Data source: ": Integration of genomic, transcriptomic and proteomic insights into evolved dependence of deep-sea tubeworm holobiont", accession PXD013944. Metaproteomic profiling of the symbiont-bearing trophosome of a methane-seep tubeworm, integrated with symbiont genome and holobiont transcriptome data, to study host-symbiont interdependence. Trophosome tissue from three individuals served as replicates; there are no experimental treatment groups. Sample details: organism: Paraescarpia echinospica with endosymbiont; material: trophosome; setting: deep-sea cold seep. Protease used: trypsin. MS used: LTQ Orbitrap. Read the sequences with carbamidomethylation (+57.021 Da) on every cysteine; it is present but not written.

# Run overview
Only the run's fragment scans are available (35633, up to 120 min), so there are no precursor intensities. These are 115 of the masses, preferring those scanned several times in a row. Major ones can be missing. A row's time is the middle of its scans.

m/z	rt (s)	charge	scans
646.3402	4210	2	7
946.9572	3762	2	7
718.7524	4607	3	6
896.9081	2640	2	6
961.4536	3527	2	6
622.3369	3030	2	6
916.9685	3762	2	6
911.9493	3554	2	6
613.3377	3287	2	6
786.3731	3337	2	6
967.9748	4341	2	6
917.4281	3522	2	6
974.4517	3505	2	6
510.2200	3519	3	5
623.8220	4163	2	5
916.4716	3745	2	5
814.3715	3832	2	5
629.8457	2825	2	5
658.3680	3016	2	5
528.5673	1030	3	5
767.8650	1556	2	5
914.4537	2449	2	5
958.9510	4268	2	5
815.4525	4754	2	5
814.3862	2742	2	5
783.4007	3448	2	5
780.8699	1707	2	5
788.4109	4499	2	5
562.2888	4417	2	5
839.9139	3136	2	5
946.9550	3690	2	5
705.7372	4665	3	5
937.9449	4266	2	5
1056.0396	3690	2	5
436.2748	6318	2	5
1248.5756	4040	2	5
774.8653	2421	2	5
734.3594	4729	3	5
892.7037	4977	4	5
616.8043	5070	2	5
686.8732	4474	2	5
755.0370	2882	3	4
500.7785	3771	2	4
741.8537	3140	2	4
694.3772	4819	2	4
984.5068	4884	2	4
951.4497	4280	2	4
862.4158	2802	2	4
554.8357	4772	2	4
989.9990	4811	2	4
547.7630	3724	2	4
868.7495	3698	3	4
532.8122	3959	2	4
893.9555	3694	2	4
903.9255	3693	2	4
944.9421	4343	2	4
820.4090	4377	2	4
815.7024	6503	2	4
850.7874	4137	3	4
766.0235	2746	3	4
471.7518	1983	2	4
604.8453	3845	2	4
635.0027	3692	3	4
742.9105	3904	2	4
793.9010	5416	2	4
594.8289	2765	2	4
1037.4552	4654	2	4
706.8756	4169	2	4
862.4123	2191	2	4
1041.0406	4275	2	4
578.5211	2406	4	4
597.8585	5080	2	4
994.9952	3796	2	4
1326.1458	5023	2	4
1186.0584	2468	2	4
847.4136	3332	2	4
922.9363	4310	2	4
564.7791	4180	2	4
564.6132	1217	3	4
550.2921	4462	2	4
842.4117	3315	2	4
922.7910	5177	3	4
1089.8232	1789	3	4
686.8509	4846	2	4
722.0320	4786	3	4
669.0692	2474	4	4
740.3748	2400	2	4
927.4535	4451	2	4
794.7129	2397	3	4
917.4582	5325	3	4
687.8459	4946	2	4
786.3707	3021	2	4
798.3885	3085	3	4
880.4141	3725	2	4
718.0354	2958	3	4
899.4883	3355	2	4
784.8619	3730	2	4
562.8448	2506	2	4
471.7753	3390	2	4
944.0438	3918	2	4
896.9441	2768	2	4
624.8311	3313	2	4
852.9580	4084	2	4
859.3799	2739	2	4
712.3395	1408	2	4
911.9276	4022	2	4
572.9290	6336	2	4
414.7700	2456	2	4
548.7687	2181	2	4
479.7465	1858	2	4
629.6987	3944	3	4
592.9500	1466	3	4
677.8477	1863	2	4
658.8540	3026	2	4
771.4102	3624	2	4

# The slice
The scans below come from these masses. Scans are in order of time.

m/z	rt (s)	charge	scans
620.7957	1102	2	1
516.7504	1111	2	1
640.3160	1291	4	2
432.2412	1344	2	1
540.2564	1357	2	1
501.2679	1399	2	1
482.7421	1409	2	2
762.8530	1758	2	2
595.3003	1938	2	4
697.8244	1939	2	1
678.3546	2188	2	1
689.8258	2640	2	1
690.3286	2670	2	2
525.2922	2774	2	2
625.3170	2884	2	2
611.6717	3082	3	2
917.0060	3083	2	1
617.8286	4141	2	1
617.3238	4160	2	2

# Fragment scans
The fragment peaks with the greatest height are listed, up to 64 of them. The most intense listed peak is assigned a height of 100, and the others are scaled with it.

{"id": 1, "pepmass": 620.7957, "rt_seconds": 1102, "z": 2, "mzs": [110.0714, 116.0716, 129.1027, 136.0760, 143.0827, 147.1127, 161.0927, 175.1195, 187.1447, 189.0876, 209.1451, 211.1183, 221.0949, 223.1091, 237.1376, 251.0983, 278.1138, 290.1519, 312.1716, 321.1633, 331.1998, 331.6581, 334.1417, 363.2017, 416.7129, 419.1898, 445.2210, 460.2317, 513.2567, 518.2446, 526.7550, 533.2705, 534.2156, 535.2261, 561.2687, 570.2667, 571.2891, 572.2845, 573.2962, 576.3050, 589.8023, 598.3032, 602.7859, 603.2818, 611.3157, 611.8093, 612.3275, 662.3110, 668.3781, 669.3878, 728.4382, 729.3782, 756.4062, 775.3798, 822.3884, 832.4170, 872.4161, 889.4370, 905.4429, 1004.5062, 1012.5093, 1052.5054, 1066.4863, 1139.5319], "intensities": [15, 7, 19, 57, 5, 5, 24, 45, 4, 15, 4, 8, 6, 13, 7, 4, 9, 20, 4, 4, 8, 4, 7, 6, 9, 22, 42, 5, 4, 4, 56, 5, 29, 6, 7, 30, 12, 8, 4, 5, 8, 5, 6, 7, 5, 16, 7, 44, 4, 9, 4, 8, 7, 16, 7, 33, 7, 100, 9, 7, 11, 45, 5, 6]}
Fragment assignments: {"imm Y": 136.08, "a2": 161.09, "y1": 175.12, "b2": 189.09, "internal YGG": 278.11, "y5(2+)": 331.66, "b3-H2O": 334.14, "y7(2+)": 416.71, "y3": 419.19, "y8(2+)": 445.22, "y9-NH3(2+)": 518.24, "y9(2+)": 526.76, "y4": 534.22, "b6-H2O": 561.27, "y10(2+)": 570.27, "y5": 662.31, "b8": 822.39, "y7": 832.42, "y8-NH3": 872.42, "y8": 889.44, "y9": 1052.51, "y10": 1139.53}
Best candidate: TSYGGLKDEDR
Confidence: near certain

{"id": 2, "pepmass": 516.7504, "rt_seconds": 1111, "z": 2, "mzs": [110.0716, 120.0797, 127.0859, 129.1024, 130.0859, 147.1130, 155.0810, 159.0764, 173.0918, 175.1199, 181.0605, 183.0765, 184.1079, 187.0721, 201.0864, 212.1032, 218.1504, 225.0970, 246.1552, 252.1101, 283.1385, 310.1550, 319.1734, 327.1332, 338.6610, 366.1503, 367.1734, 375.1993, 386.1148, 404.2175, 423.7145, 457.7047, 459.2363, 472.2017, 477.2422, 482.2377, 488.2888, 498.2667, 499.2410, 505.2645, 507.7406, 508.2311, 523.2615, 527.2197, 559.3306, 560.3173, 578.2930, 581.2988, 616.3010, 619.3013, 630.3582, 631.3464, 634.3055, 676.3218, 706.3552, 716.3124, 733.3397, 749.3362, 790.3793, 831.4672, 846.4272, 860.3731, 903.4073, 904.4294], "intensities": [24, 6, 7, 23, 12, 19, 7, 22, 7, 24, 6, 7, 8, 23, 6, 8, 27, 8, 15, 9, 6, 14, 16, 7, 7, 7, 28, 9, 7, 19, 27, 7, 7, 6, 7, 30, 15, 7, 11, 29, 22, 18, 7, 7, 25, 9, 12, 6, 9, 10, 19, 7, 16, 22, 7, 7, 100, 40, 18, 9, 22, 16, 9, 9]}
Fragment assignments: {"y1": 175.12, "b2-H2O": 225.10, "y2": 246.16, "y3": 375.20, "b3-NH3": 386.11, "y4": 488.29, "p-H2O(2+)": 507.74, "p-NH3(2+)": 508.23, "y5": 559.33, "y6": 630.36, "y7": 790.38, "y8": 904.43}
Best candidate: QNCAALEAR
Confidence: near certain

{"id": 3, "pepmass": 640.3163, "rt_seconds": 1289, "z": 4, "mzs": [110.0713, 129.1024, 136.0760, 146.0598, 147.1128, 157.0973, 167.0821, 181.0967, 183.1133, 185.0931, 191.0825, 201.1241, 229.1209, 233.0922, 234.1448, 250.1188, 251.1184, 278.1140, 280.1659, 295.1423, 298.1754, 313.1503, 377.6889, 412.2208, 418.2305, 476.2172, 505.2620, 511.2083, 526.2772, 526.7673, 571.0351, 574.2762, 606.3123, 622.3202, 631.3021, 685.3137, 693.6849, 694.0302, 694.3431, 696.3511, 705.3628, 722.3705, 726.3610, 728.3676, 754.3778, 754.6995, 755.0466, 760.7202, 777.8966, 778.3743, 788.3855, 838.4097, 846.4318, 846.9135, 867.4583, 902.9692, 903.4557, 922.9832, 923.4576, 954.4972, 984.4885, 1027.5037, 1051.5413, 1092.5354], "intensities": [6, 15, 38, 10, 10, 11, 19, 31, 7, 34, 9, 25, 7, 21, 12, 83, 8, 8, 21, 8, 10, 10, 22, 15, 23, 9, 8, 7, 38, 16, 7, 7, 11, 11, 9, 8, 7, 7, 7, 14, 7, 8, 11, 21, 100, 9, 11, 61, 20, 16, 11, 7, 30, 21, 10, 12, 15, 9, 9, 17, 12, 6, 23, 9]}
Fragment assignments: {"imm H": 110.07, "y1-H2O": 129.10, "imm Y": 136.08, "y1": 147.11, "y2": 234.14, "a2": 250.12, "b2": 278.11, "y6-NH3(2+)": 295.14, "internal PSQ": 313.15, "y4": 418.23, "internal YPSQ": 476.22, "y5": 505.26, "y6": 606.31, "y14(2+)": 696.35, "internal PSQYLH": 726.36, "y20(3+)": 728.37, "y21(3+)": 760.72, "y15(2+)": 777.90, "y16(2+)": 846.43, "y17(2+)": 902.97, "y18(2+)": 984.49, "y11": 1027.50}
Best candidate: NYPSQYLHYHRAGHGAVTSPSSK picked at isotope +1
Confidence: near certain

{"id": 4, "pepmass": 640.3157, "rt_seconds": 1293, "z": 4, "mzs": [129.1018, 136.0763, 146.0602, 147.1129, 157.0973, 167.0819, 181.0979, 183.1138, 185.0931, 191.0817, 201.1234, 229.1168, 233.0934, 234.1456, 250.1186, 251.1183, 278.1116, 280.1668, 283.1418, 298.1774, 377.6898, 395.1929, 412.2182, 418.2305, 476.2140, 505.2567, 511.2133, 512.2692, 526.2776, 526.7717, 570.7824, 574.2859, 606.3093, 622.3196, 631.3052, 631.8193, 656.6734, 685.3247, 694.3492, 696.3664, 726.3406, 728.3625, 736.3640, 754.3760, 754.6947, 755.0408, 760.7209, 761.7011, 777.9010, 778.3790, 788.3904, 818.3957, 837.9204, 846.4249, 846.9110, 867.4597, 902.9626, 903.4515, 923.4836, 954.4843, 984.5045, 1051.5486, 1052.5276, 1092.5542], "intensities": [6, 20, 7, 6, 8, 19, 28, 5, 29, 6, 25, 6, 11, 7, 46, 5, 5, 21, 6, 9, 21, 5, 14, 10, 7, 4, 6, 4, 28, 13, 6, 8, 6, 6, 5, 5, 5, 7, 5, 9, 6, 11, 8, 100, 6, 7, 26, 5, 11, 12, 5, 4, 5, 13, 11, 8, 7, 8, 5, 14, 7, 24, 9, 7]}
Fragment assignments: {"y1-H2O": 129.10, "imm Y": 136.08, "y1": 147.11, "y2": 234.15, "a2": 250.12, "b2": 278.11, "y4": 418.23, "internal YPSQ": 476.21, "y5": 505.26, "y6": 606.31, "y18(3+)": 656.67, "y14(2+)": 696.37, "y20(3+)": 728.36, "y21(3+)": 760.72, "y15(2+)": 777.90, "y16-NH3(2+)": 837.92, "y16(2+)": 846.42, "y17(2+)": 902.96, "y18(2+)": 984.50}
Best candidate: NYPSQYLHYHRAGHGAVTSPSSK picked at isotope +1
Confidence: near certain

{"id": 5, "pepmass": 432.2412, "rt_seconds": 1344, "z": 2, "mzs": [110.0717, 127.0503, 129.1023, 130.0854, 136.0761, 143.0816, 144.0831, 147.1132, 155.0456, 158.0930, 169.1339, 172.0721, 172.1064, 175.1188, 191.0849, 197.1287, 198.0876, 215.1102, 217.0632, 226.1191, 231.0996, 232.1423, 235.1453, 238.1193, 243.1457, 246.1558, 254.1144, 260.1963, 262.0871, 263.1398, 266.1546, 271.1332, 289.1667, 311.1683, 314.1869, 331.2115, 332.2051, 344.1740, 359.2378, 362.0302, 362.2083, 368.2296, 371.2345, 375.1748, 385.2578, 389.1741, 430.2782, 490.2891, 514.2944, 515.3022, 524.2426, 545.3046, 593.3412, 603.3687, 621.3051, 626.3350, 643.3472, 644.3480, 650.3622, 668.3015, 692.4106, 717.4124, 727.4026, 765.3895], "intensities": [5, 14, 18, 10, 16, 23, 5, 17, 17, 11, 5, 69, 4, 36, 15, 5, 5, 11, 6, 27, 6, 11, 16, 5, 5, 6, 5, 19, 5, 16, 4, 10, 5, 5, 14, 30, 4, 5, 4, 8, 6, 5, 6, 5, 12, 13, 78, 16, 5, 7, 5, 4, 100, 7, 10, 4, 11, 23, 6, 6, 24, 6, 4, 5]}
Fragment assignments: {"imm Y": 136.08, "b2-NH3": 155.05, "y1-NH3": 158.09, "b2": 172.07, "y1": 175.12, "y2": 232.14, "internal VY-CO": 235.15, "a3": 243.15, "b3-NH3": 254.11, "internal VY": 263.14, "y3-NH3": 314.19, "y3": 331.21, "internal VYV": 362.21, "y4": 430.28, "y5": 593.34, "y6": 692.41}
Best candidate: GNVYVVGR
Confidence: near certain

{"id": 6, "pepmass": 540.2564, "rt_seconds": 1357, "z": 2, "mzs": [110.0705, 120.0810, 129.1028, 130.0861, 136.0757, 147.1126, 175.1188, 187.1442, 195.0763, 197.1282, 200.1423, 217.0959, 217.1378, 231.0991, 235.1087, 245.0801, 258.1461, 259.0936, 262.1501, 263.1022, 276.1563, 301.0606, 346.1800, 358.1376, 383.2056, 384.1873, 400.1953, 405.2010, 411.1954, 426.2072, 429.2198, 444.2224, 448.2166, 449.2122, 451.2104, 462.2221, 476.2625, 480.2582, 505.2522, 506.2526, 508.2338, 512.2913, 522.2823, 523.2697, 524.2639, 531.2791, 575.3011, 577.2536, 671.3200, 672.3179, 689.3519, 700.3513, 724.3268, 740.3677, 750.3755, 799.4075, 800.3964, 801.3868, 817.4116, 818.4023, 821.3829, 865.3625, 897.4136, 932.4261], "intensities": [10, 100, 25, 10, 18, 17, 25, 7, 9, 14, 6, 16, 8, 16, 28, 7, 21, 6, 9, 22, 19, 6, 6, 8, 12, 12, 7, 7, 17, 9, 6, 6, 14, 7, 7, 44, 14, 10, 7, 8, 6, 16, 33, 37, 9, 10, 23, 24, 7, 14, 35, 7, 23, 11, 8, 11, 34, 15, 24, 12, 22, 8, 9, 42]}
Fragment assignments: {"imm F": 120.08, "y1-H2O": 129.10, "y1-NH3": 130.09, "y1": 147.11, "internal EE-CO": 231.10, "a2": 235.11, "y2-H2O": 258.15, "internal EE": 259.09, "b2": 263.10, "y2": 276.16, "internal DQN": 358.14, "y7-H2O(2+)": 400.20, "y3": 405.20, "y4": 462.22, "y5": 575.30, "y6-NH3": 672.32, "y6": 689.35, "y7-H2O": 799.41, "y7": 817.41, "y8": 932.43}
Best candidate: FDQNLGEEK
Confidence: near certain

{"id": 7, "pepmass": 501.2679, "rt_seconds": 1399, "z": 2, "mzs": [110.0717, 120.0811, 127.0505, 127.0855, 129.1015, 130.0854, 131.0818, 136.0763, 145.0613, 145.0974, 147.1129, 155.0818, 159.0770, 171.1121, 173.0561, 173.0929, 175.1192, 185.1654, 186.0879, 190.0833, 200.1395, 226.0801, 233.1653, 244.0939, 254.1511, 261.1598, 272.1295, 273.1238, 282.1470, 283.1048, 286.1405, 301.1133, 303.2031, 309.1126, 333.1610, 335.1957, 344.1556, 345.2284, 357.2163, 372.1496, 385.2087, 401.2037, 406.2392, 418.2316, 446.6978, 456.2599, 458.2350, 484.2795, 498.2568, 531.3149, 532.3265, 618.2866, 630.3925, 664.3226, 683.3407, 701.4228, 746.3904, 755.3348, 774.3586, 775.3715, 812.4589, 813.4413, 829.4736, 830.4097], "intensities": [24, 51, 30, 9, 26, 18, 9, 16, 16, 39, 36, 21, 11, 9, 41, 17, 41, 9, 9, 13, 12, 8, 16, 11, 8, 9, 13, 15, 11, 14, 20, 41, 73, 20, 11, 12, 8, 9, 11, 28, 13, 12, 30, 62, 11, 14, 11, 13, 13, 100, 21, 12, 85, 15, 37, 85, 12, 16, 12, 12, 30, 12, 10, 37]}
Fragment assignments: {"y1-H2O": 129.10, "y1-NH3": 130.09, "a2": 145.06, "y1": 147.11, "internal AV": 171.11, "b2": 173.06, "internal DQ": 244.09, "a3": 273.12, "b3-H2O": 283.10, "internal IDG": 286.14, "b3": 301.11, "y3": 303.20, "a4": 344.16, "b4": 372.15, "internal VIDG": 385.21, "y4-NH3": 401.20, "y8-H2O(2+)": 406.24, "y4": 418.23, "y5": 531.31, "y6": 630.39, "y7": 701.42, "y8-NH3": 812.46, "y8": 829.47}
Best candidate: GDQAVIDGVK
Confidence: near certain

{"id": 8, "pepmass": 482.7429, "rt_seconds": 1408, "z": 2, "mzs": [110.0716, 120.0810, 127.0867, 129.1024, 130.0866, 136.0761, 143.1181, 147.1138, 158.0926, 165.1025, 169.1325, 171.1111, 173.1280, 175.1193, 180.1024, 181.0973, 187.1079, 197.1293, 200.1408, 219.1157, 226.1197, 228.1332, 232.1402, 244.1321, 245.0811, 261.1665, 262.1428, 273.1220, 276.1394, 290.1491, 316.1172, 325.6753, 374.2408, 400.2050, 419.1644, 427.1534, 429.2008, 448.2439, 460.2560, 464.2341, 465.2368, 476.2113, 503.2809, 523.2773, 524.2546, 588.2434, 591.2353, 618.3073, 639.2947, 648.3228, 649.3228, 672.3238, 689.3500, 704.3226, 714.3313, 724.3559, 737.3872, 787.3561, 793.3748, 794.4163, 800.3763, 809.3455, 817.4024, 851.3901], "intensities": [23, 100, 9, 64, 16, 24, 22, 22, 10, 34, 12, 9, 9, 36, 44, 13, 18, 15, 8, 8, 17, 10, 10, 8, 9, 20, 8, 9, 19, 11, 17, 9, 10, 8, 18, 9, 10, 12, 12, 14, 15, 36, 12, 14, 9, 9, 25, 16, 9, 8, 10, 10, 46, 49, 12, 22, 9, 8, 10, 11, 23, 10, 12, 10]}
Fragment assignments: {"imm F": 120.08, "y1-H2O": 129.10, "y1-NH3": 130.09, "y1": 147.11, "y2-NH3": 244.13, "b2": 276.14, "y3": 374.24, "y7-H2O(2+)": 400.21, "y4": 503.28, "b5": 591.24, "y5": 618.31, "y6-NH3": 672.32, "y6": 689.35, "b6": 704.32, "y7-NH3": 800.38, "y7": 817.40}
Best candidate: FQADELNK
Confidence: near certain

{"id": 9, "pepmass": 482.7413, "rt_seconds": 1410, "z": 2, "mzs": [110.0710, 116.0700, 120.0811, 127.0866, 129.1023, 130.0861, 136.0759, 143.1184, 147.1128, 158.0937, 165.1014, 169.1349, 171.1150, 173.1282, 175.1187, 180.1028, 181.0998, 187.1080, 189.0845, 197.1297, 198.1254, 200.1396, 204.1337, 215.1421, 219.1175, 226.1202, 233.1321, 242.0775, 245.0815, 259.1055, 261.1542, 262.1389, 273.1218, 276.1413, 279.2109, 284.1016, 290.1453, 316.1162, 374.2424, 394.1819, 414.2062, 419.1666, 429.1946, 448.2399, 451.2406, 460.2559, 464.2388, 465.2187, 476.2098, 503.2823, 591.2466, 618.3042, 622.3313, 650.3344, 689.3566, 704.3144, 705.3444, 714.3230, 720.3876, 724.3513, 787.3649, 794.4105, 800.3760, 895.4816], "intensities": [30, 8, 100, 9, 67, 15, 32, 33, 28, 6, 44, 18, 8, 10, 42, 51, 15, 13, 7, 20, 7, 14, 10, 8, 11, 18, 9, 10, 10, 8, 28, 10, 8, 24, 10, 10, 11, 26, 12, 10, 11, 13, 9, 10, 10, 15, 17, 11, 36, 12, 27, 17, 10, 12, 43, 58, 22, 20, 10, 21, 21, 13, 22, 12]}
The same precursor as scan 8 and at about the same time. Recurring here: scan 8's b5, b6, y1, y3, y4, y5 and y6.
Fragment assignments: {"imm F": 120.08, "y1-H2O": 129.10, "y1-NH3": 130.09, "y1": 147.11, "b2-NH3": 259.11, "y2": 261.15, "internal ADE": 316.12, "y3": 374.24, "internal ADEL": 429.19, "y4": 503.28, "b5": 591.25, "y5": 618.30, "y6": 689.36, "b6": 704.31, "y7-NH3": 800.38}
Best candidate: FQADELNK
Confidence: near certain

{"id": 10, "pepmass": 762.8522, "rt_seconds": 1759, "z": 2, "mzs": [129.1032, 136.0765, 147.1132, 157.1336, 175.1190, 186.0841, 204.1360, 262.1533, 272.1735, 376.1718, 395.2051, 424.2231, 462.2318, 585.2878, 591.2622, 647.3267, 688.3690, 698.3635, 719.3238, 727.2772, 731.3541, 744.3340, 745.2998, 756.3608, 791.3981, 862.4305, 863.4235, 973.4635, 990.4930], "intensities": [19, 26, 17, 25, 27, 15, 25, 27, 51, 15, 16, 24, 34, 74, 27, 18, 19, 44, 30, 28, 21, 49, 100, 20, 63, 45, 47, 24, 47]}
Fragment assignments: {"a2": 157.13, "y1": 175.12, "y2": 262.15, "y4": 462.23, "y5": 591.26, "b8-CH4SO": 756.36, "y7": 791.40, "y8": 862.43, "y9-NH3": 973.46, "y9": 990.49}
Best candidate: ALDSM[+15.9949]QASLEAESR picked at isotope +1
Confidence: very likely

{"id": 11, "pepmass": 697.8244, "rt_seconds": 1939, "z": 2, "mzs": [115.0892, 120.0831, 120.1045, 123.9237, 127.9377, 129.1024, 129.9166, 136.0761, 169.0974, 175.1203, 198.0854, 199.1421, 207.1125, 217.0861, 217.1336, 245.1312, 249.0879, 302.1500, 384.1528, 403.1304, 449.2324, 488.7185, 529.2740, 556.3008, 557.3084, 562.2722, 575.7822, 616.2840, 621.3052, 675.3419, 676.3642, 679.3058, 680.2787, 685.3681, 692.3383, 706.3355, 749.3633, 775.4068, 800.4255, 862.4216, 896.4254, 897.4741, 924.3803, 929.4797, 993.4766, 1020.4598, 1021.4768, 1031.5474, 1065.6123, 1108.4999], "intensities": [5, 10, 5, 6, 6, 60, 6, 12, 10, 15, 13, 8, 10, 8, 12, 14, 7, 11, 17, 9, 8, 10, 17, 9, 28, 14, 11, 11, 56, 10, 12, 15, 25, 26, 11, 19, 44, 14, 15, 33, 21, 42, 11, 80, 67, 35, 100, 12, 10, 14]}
Fragment assignments: {"imm F": 120.08, "y1": 175.12, "b3-H2O": 198.09, "internal PFG": 302.15, "b5-H2O": 384.15, "y5": 621.31, "y6": 692.34, "y7": 749.36, "y8": 896.43, "y9-CH4SO": 929.48, "y9": 993.48, "y10": 1108.50}
Best candidate: GTGADPFGAPTM[+15.9949]TR
Confidence: near certain

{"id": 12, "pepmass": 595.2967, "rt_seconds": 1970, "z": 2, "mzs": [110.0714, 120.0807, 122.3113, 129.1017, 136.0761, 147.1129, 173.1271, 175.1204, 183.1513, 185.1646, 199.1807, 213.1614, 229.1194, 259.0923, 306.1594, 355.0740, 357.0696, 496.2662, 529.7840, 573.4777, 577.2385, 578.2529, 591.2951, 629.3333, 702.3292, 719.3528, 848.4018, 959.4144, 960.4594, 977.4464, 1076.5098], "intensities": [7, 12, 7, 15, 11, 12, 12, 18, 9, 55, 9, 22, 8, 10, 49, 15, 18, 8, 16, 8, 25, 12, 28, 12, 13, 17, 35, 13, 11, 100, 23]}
Fragment assignments: {"y1": 175.12, "a2": 185.16, "b2": 213.16, "internal VE": 229.12, "internal EE": 259.09, "y2": 306.16, "y5": 591.30, "y6-NH3": 702.33, "y6": 719.35, "y7": 848.40, "y8": 977.45, "y9": 1076.51}
Best candidate: IVEEQGLDMR
Confidence: near certain

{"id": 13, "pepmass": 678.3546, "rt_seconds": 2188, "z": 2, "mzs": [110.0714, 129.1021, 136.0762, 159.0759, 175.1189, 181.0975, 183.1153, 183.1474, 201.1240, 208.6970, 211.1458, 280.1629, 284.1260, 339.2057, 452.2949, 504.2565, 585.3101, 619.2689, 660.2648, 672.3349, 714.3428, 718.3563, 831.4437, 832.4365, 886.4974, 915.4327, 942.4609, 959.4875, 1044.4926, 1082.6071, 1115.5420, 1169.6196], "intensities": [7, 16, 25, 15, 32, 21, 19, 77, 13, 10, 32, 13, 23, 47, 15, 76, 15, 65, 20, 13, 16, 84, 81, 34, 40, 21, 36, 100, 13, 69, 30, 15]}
Fragment assignments: {"a2": 159.08, "y1": 175.12, "internal PI-CO": 183.15, "internal PI": 211.15, "b3": 284.13, "y5": 504.26, "y11(2+)": 585.31, "y6": 619.27, "y7": 718.36, "y8": 831.44, "y9-NH3": 942.46, "y9": 959.49, "y11": 1169.62}
Best candidate: GEPIQLVDGGSQR
Confidence: near certain

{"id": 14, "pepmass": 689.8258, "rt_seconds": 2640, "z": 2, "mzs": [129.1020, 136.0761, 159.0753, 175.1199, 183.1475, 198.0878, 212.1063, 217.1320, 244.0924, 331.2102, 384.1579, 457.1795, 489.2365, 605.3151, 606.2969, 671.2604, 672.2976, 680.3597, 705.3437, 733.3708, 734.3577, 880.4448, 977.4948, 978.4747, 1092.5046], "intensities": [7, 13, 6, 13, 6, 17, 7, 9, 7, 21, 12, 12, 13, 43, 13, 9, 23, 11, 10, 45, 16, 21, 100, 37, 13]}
Relative to scan 11, the neutral mass is about 16.00 Da lighter. The peaks in common include scan 11's y1. Shifted by that mass: that scan's y5 to 605.32, y7 to 733.37, y8 to 880.44, y9 to 977.49, y10 to 1092.50.
Fragment assignments: {"b2": 159.08, "y1": 175.12, "b3-H2O": 198.09, "internal GAD": 244.09, "b5-H2O": 384.16, "y5": 605.32, "y7": 733.37, "y8": 880.44, "y9": 977.49, "y10": 1092.50}
Best candidate: GTGADPFGAPTMTR
Confidence: near certain

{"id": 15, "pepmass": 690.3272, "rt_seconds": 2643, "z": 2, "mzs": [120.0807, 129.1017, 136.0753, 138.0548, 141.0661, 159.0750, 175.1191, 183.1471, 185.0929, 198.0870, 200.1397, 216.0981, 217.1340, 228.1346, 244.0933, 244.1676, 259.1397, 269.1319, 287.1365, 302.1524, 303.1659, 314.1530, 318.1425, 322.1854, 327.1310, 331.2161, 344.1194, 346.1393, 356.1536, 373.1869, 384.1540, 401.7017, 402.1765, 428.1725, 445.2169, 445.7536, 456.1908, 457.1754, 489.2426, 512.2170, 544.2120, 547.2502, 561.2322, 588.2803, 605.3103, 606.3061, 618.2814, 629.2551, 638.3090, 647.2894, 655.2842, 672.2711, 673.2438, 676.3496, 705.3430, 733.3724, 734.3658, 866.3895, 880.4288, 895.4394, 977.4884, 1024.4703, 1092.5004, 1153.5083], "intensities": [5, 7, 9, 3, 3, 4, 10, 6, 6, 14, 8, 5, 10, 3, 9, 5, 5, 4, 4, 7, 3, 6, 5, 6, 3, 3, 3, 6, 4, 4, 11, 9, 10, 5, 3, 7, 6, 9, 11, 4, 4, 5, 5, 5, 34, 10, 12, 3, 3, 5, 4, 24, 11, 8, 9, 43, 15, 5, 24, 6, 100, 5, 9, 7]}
Fragment assignments: {"imm F": 120.08, "b2-H2O": 141.07, "b2": 159.08, "y1": 175.12, "b3-H2O": 198.09, "b3": 216.10, "internal GAD": 244.09, "y2-NH3": 259.14, "b4": 287.14, "internal PFG": 302.15, "internal PFGA": 373.19, "b5-H2O": 384.15, "y9(2+)": 489.24, "y5-NH3": 588.28, "y5": 605.31, "y6": 676.35, "y7": 733.37, "y8": 880.43, "y9": 977.49, "y10": 1092.50}
Best candidate: GTGADPFGAPTMTR picked at isotope +1
Confidence: near certain

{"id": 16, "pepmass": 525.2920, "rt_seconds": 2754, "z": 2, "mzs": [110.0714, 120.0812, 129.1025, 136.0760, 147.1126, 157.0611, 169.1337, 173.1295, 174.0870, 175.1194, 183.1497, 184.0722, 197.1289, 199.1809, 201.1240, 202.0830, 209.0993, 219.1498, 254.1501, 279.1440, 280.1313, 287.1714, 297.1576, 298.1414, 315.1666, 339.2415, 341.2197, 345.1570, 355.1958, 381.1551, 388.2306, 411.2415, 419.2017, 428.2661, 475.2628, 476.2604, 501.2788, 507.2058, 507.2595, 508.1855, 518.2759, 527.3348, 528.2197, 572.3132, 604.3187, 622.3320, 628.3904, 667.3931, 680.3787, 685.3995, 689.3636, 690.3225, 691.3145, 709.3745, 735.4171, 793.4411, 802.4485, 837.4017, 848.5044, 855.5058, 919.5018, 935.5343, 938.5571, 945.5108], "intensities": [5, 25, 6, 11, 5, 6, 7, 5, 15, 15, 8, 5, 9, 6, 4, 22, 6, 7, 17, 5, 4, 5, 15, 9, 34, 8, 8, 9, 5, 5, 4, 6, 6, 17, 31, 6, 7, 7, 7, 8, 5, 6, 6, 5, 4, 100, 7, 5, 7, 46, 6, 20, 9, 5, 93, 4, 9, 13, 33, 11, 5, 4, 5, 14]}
Fragment assignments: {"imm F": 120.08, "internal SL-CO": 173.13, "a2": 174.09, "y1": 175.12, "b2-H2O": 184.07, "internal SL": 201.12, "b2": 202.08, "a3": 287.17, "b3-H2O": 297.16, "b3-NH3": 298.14, "b3": 315.17, "y3": 388.23, "y4": 475.26, "y5-H2O": 604.32, "y5": 622.33, "y6": 735.42, "y7": 848.50, "y8": 935.53}
Best candidate: NSLLFSNVR
Confidence: near certain

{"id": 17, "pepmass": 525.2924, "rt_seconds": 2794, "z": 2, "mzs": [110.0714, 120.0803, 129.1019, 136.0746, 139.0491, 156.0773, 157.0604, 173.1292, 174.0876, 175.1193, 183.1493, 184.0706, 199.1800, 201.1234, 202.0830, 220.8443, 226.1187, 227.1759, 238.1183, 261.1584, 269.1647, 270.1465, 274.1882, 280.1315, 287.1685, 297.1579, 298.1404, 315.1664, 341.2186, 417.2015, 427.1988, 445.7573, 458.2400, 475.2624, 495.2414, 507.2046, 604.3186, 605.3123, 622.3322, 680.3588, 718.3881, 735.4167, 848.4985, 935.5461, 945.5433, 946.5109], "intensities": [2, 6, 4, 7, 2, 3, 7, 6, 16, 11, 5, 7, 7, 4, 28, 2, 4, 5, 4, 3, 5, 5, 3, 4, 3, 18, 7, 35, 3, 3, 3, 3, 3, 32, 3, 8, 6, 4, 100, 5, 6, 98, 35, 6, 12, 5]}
Same precursor as scan 16. Shared peaks include scan 16's b2, b3, y1, y4, y5, y6 and y7.
Fragment assignments: {"imm F": 120.08, "internal SL-CO": 173.13, "a2": 174.09, "y1": 175.12, "b2-H2O": 184.07, "internal LL-CO": 199.18, "internal SL": 201.12, "b2": 202.08, "internal LL": 227.18, "internal LF": 261.16, "y2": 274.19, "a3": 287.17, "b3-H2O": 297.16, "b3-NH3": 298.14, "b3": 315.17, "y4-NH3": 458.24, "y4": 475.26, "y5-H2O": 604.32, "y5": 622.33, "y6-NH3": 718.39, "y6": 735.42, "y7": 848.50}
Best candidate: NSLLFSNVR
Confidence: near certain

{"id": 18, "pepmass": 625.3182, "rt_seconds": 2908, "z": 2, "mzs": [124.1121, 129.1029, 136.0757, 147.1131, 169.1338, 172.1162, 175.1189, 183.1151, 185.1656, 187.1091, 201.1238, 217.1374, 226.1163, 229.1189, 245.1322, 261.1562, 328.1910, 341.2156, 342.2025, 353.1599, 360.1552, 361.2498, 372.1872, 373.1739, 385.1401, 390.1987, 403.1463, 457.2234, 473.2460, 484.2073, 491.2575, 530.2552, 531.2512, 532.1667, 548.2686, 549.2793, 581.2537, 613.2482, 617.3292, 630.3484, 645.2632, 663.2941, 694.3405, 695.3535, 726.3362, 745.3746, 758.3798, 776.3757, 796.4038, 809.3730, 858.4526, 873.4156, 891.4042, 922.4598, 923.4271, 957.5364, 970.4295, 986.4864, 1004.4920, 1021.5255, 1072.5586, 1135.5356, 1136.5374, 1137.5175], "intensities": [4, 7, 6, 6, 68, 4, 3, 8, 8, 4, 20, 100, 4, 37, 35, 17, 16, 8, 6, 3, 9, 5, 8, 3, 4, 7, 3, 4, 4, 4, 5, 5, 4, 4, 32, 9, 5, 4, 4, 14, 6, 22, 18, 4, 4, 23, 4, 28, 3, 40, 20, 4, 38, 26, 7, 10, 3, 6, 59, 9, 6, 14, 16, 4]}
Fragment assignments: {"y1-H2O": 129.10, "y1": 147.11, "a2": 217.14, "b2": 245.13, "y2": 261.16, "internal LDL": 342.20, "y3-H2O": 372.19, "y3-NH3": 373.17, "y3": 390.20, "internal DGTE": 403.15, "b4": 473.25, "y5-H2O": 530.26, "y5": 548.27, "y6": 663.29, "b7": 758.38, "y7": 776.38, "y8": 891.40, "y9-H2O": 986.49, "y9": 1004.49, "y10": 1135.54, "y10 M+1": 1136.54}
Best candidate: IMLDLDGTENK picked at isotope +1
Confidence: very likely
Likely co-fragmented peptide: LDVLDGM[+15.9949]ETIK, 2+, precursor 625.32. Ions: b2 229.12, y6 694.34, y7 809.37, y8 922.46, y9 1021.53

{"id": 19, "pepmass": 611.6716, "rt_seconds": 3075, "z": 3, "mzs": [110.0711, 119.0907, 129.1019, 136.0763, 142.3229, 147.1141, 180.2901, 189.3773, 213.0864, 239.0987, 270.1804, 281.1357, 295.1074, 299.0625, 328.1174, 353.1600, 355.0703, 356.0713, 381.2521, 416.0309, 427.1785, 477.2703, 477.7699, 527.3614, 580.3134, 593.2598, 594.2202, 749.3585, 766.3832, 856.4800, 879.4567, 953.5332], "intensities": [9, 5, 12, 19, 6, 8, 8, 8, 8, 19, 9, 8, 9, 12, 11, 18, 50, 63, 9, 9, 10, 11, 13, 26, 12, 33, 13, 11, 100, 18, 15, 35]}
Fragment assignments: {"y1-H2O": 129.10, "y1": 147.11, "internal PDD": 328.12, "internal VPLA": 381.25, "y9(2+)": 477.27, "y9(2+) M+1": 477.77, "y5": 527.36, "b6": 580.31, "b8-NH3": 749.36, "b8": 766.38, "y8": 856.48, "b9": 879.46, "y9": 953.53}
Best candidate: RPGTPAADLPDDVPLAVK picked at isotope +1
Confidence: very likely

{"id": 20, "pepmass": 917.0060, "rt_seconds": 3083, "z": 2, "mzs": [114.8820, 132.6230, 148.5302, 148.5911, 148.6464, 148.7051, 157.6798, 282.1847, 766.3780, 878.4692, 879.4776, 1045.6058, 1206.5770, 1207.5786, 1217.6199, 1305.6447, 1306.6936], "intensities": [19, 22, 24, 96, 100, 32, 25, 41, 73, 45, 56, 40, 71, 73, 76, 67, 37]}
Fragment assignments: {"b8": 766.38, "b9": 879.48, "b12": 1206.58, "b12 M+1": 1207.58, "b13": 1305.64, "y13-NH3": 1306.69}
Best candidate: RPGTPAADLPDDVPLAVK picked at isotope +1
Confidence: toss-up

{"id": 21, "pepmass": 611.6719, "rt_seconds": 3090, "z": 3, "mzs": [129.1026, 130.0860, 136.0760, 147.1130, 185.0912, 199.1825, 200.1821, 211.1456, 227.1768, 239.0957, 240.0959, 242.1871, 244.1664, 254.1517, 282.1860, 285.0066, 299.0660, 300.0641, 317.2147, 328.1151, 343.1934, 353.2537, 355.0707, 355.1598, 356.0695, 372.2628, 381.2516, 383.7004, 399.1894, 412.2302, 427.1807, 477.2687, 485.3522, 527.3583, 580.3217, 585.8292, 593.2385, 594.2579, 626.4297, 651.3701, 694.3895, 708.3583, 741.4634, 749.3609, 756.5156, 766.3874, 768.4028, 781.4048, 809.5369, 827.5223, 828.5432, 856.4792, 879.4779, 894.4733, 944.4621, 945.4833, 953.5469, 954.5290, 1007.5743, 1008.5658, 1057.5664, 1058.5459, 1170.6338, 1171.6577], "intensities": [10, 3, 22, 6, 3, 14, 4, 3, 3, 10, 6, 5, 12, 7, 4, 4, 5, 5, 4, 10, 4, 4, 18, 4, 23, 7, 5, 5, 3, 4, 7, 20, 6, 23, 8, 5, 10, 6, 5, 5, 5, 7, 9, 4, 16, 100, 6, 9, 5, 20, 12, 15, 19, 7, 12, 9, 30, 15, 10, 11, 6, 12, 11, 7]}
Fragment assignments: {"y1-H2O": 129.10, "y1-NH3": 130.09, "y1": 147.11, "internal LP": 211.15, "y3": 317.21, "internal PDD": 328.12, "internal VPLA": 381.25, "b8(2+)": 383.70, "b4": 412.23, "y9(2+)": 477.27, "y5": 527.36, "b6": 580.32, "y6": 626.43, "b7": 651.37, "y7": 741.46, "b8-NH3": 749.36, "b8": 766.39, "y16-NH3(2+)": 781.40, "y8": 856.48, "b9": 879.48, "y9": 953.55}
Best candidate: RPGTPAADLPDDVPLAVK picked at isotope +1
Confidence: near certain

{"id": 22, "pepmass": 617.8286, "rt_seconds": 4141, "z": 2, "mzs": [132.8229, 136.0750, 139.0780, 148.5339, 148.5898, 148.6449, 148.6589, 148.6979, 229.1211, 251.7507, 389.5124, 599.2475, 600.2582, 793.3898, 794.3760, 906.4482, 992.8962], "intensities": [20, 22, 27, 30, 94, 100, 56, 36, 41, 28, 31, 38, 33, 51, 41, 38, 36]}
Fragment assignments: {"b2": 229.12, "y7": 793.39, "y8": 906.45}
Best candidate: LDVLDGMETIK picked at isotope +1
Confidence: likely

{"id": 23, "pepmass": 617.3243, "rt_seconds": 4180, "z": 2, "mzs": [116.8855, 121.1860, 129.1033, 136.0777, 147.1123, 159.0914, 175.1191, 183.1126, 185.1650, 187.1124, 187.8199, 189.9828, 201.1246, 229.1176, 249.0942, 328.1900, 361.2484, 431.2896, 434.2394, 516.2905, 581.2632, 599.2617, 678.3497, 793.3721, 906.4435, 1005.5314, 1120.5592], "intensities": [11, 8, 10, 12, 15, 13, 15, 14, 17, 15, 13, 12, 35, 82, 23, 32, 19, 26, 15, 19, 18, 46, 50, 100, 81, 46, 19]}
Fragment assignments: {"y1-H2O": 129.10, "y1": 147.11, "a2": 201.12, "b2": 229.12, "b3": 328.19, "y3": 361.25, "y6": 678.35, "y7": 793.37, "y8": 906.44, "y9": 1005.53, "y10": 1120.56}
Best candidate: LDVLDGMETIK
Confidence: near certain

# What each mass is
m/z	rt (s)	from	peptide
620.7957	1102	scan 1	TSYGGLKDEDR
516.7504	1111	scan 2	QNCAALEAR
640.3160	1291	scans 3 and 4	NYPSQYLHYHRAGHGAVTSPSSK picked at isotope +1
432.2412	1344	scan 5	GNVYVVGR
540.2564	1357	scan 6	FDQNLGEEK
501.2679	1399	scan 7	GDQAVIDGVK
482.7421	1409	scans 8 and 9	FQADELNK
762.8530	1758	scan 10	ALDSM[+15.9949]QASLEAESR picked at isotope +1
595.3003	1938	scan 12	IVEEQGLDMR
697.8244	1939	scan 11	GTGADPFGAPTM[+15.9949]TR
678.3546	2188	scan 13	GEPIQLVDGGSQR
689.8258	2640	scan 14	GTGADPFGAPTMTR
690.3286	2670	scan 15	GTGADPFGAPTMTR picked at isotope +1
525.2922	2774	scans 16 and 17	NSLLFSNVR
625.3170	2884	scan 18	IMLDLDGTENK picked at isotope +1
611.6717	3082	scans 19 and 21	RPGTPAADLPDDVPLAVK picked at isotope +1
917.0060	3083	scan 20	RPGTPAADLPDDVPLAVK picked at isotope +1 (uncertain)
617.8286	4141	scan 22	LDVLDGMETIK picked at isotope +1 (uncertain)
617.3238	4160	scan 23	LDVLDGMETIK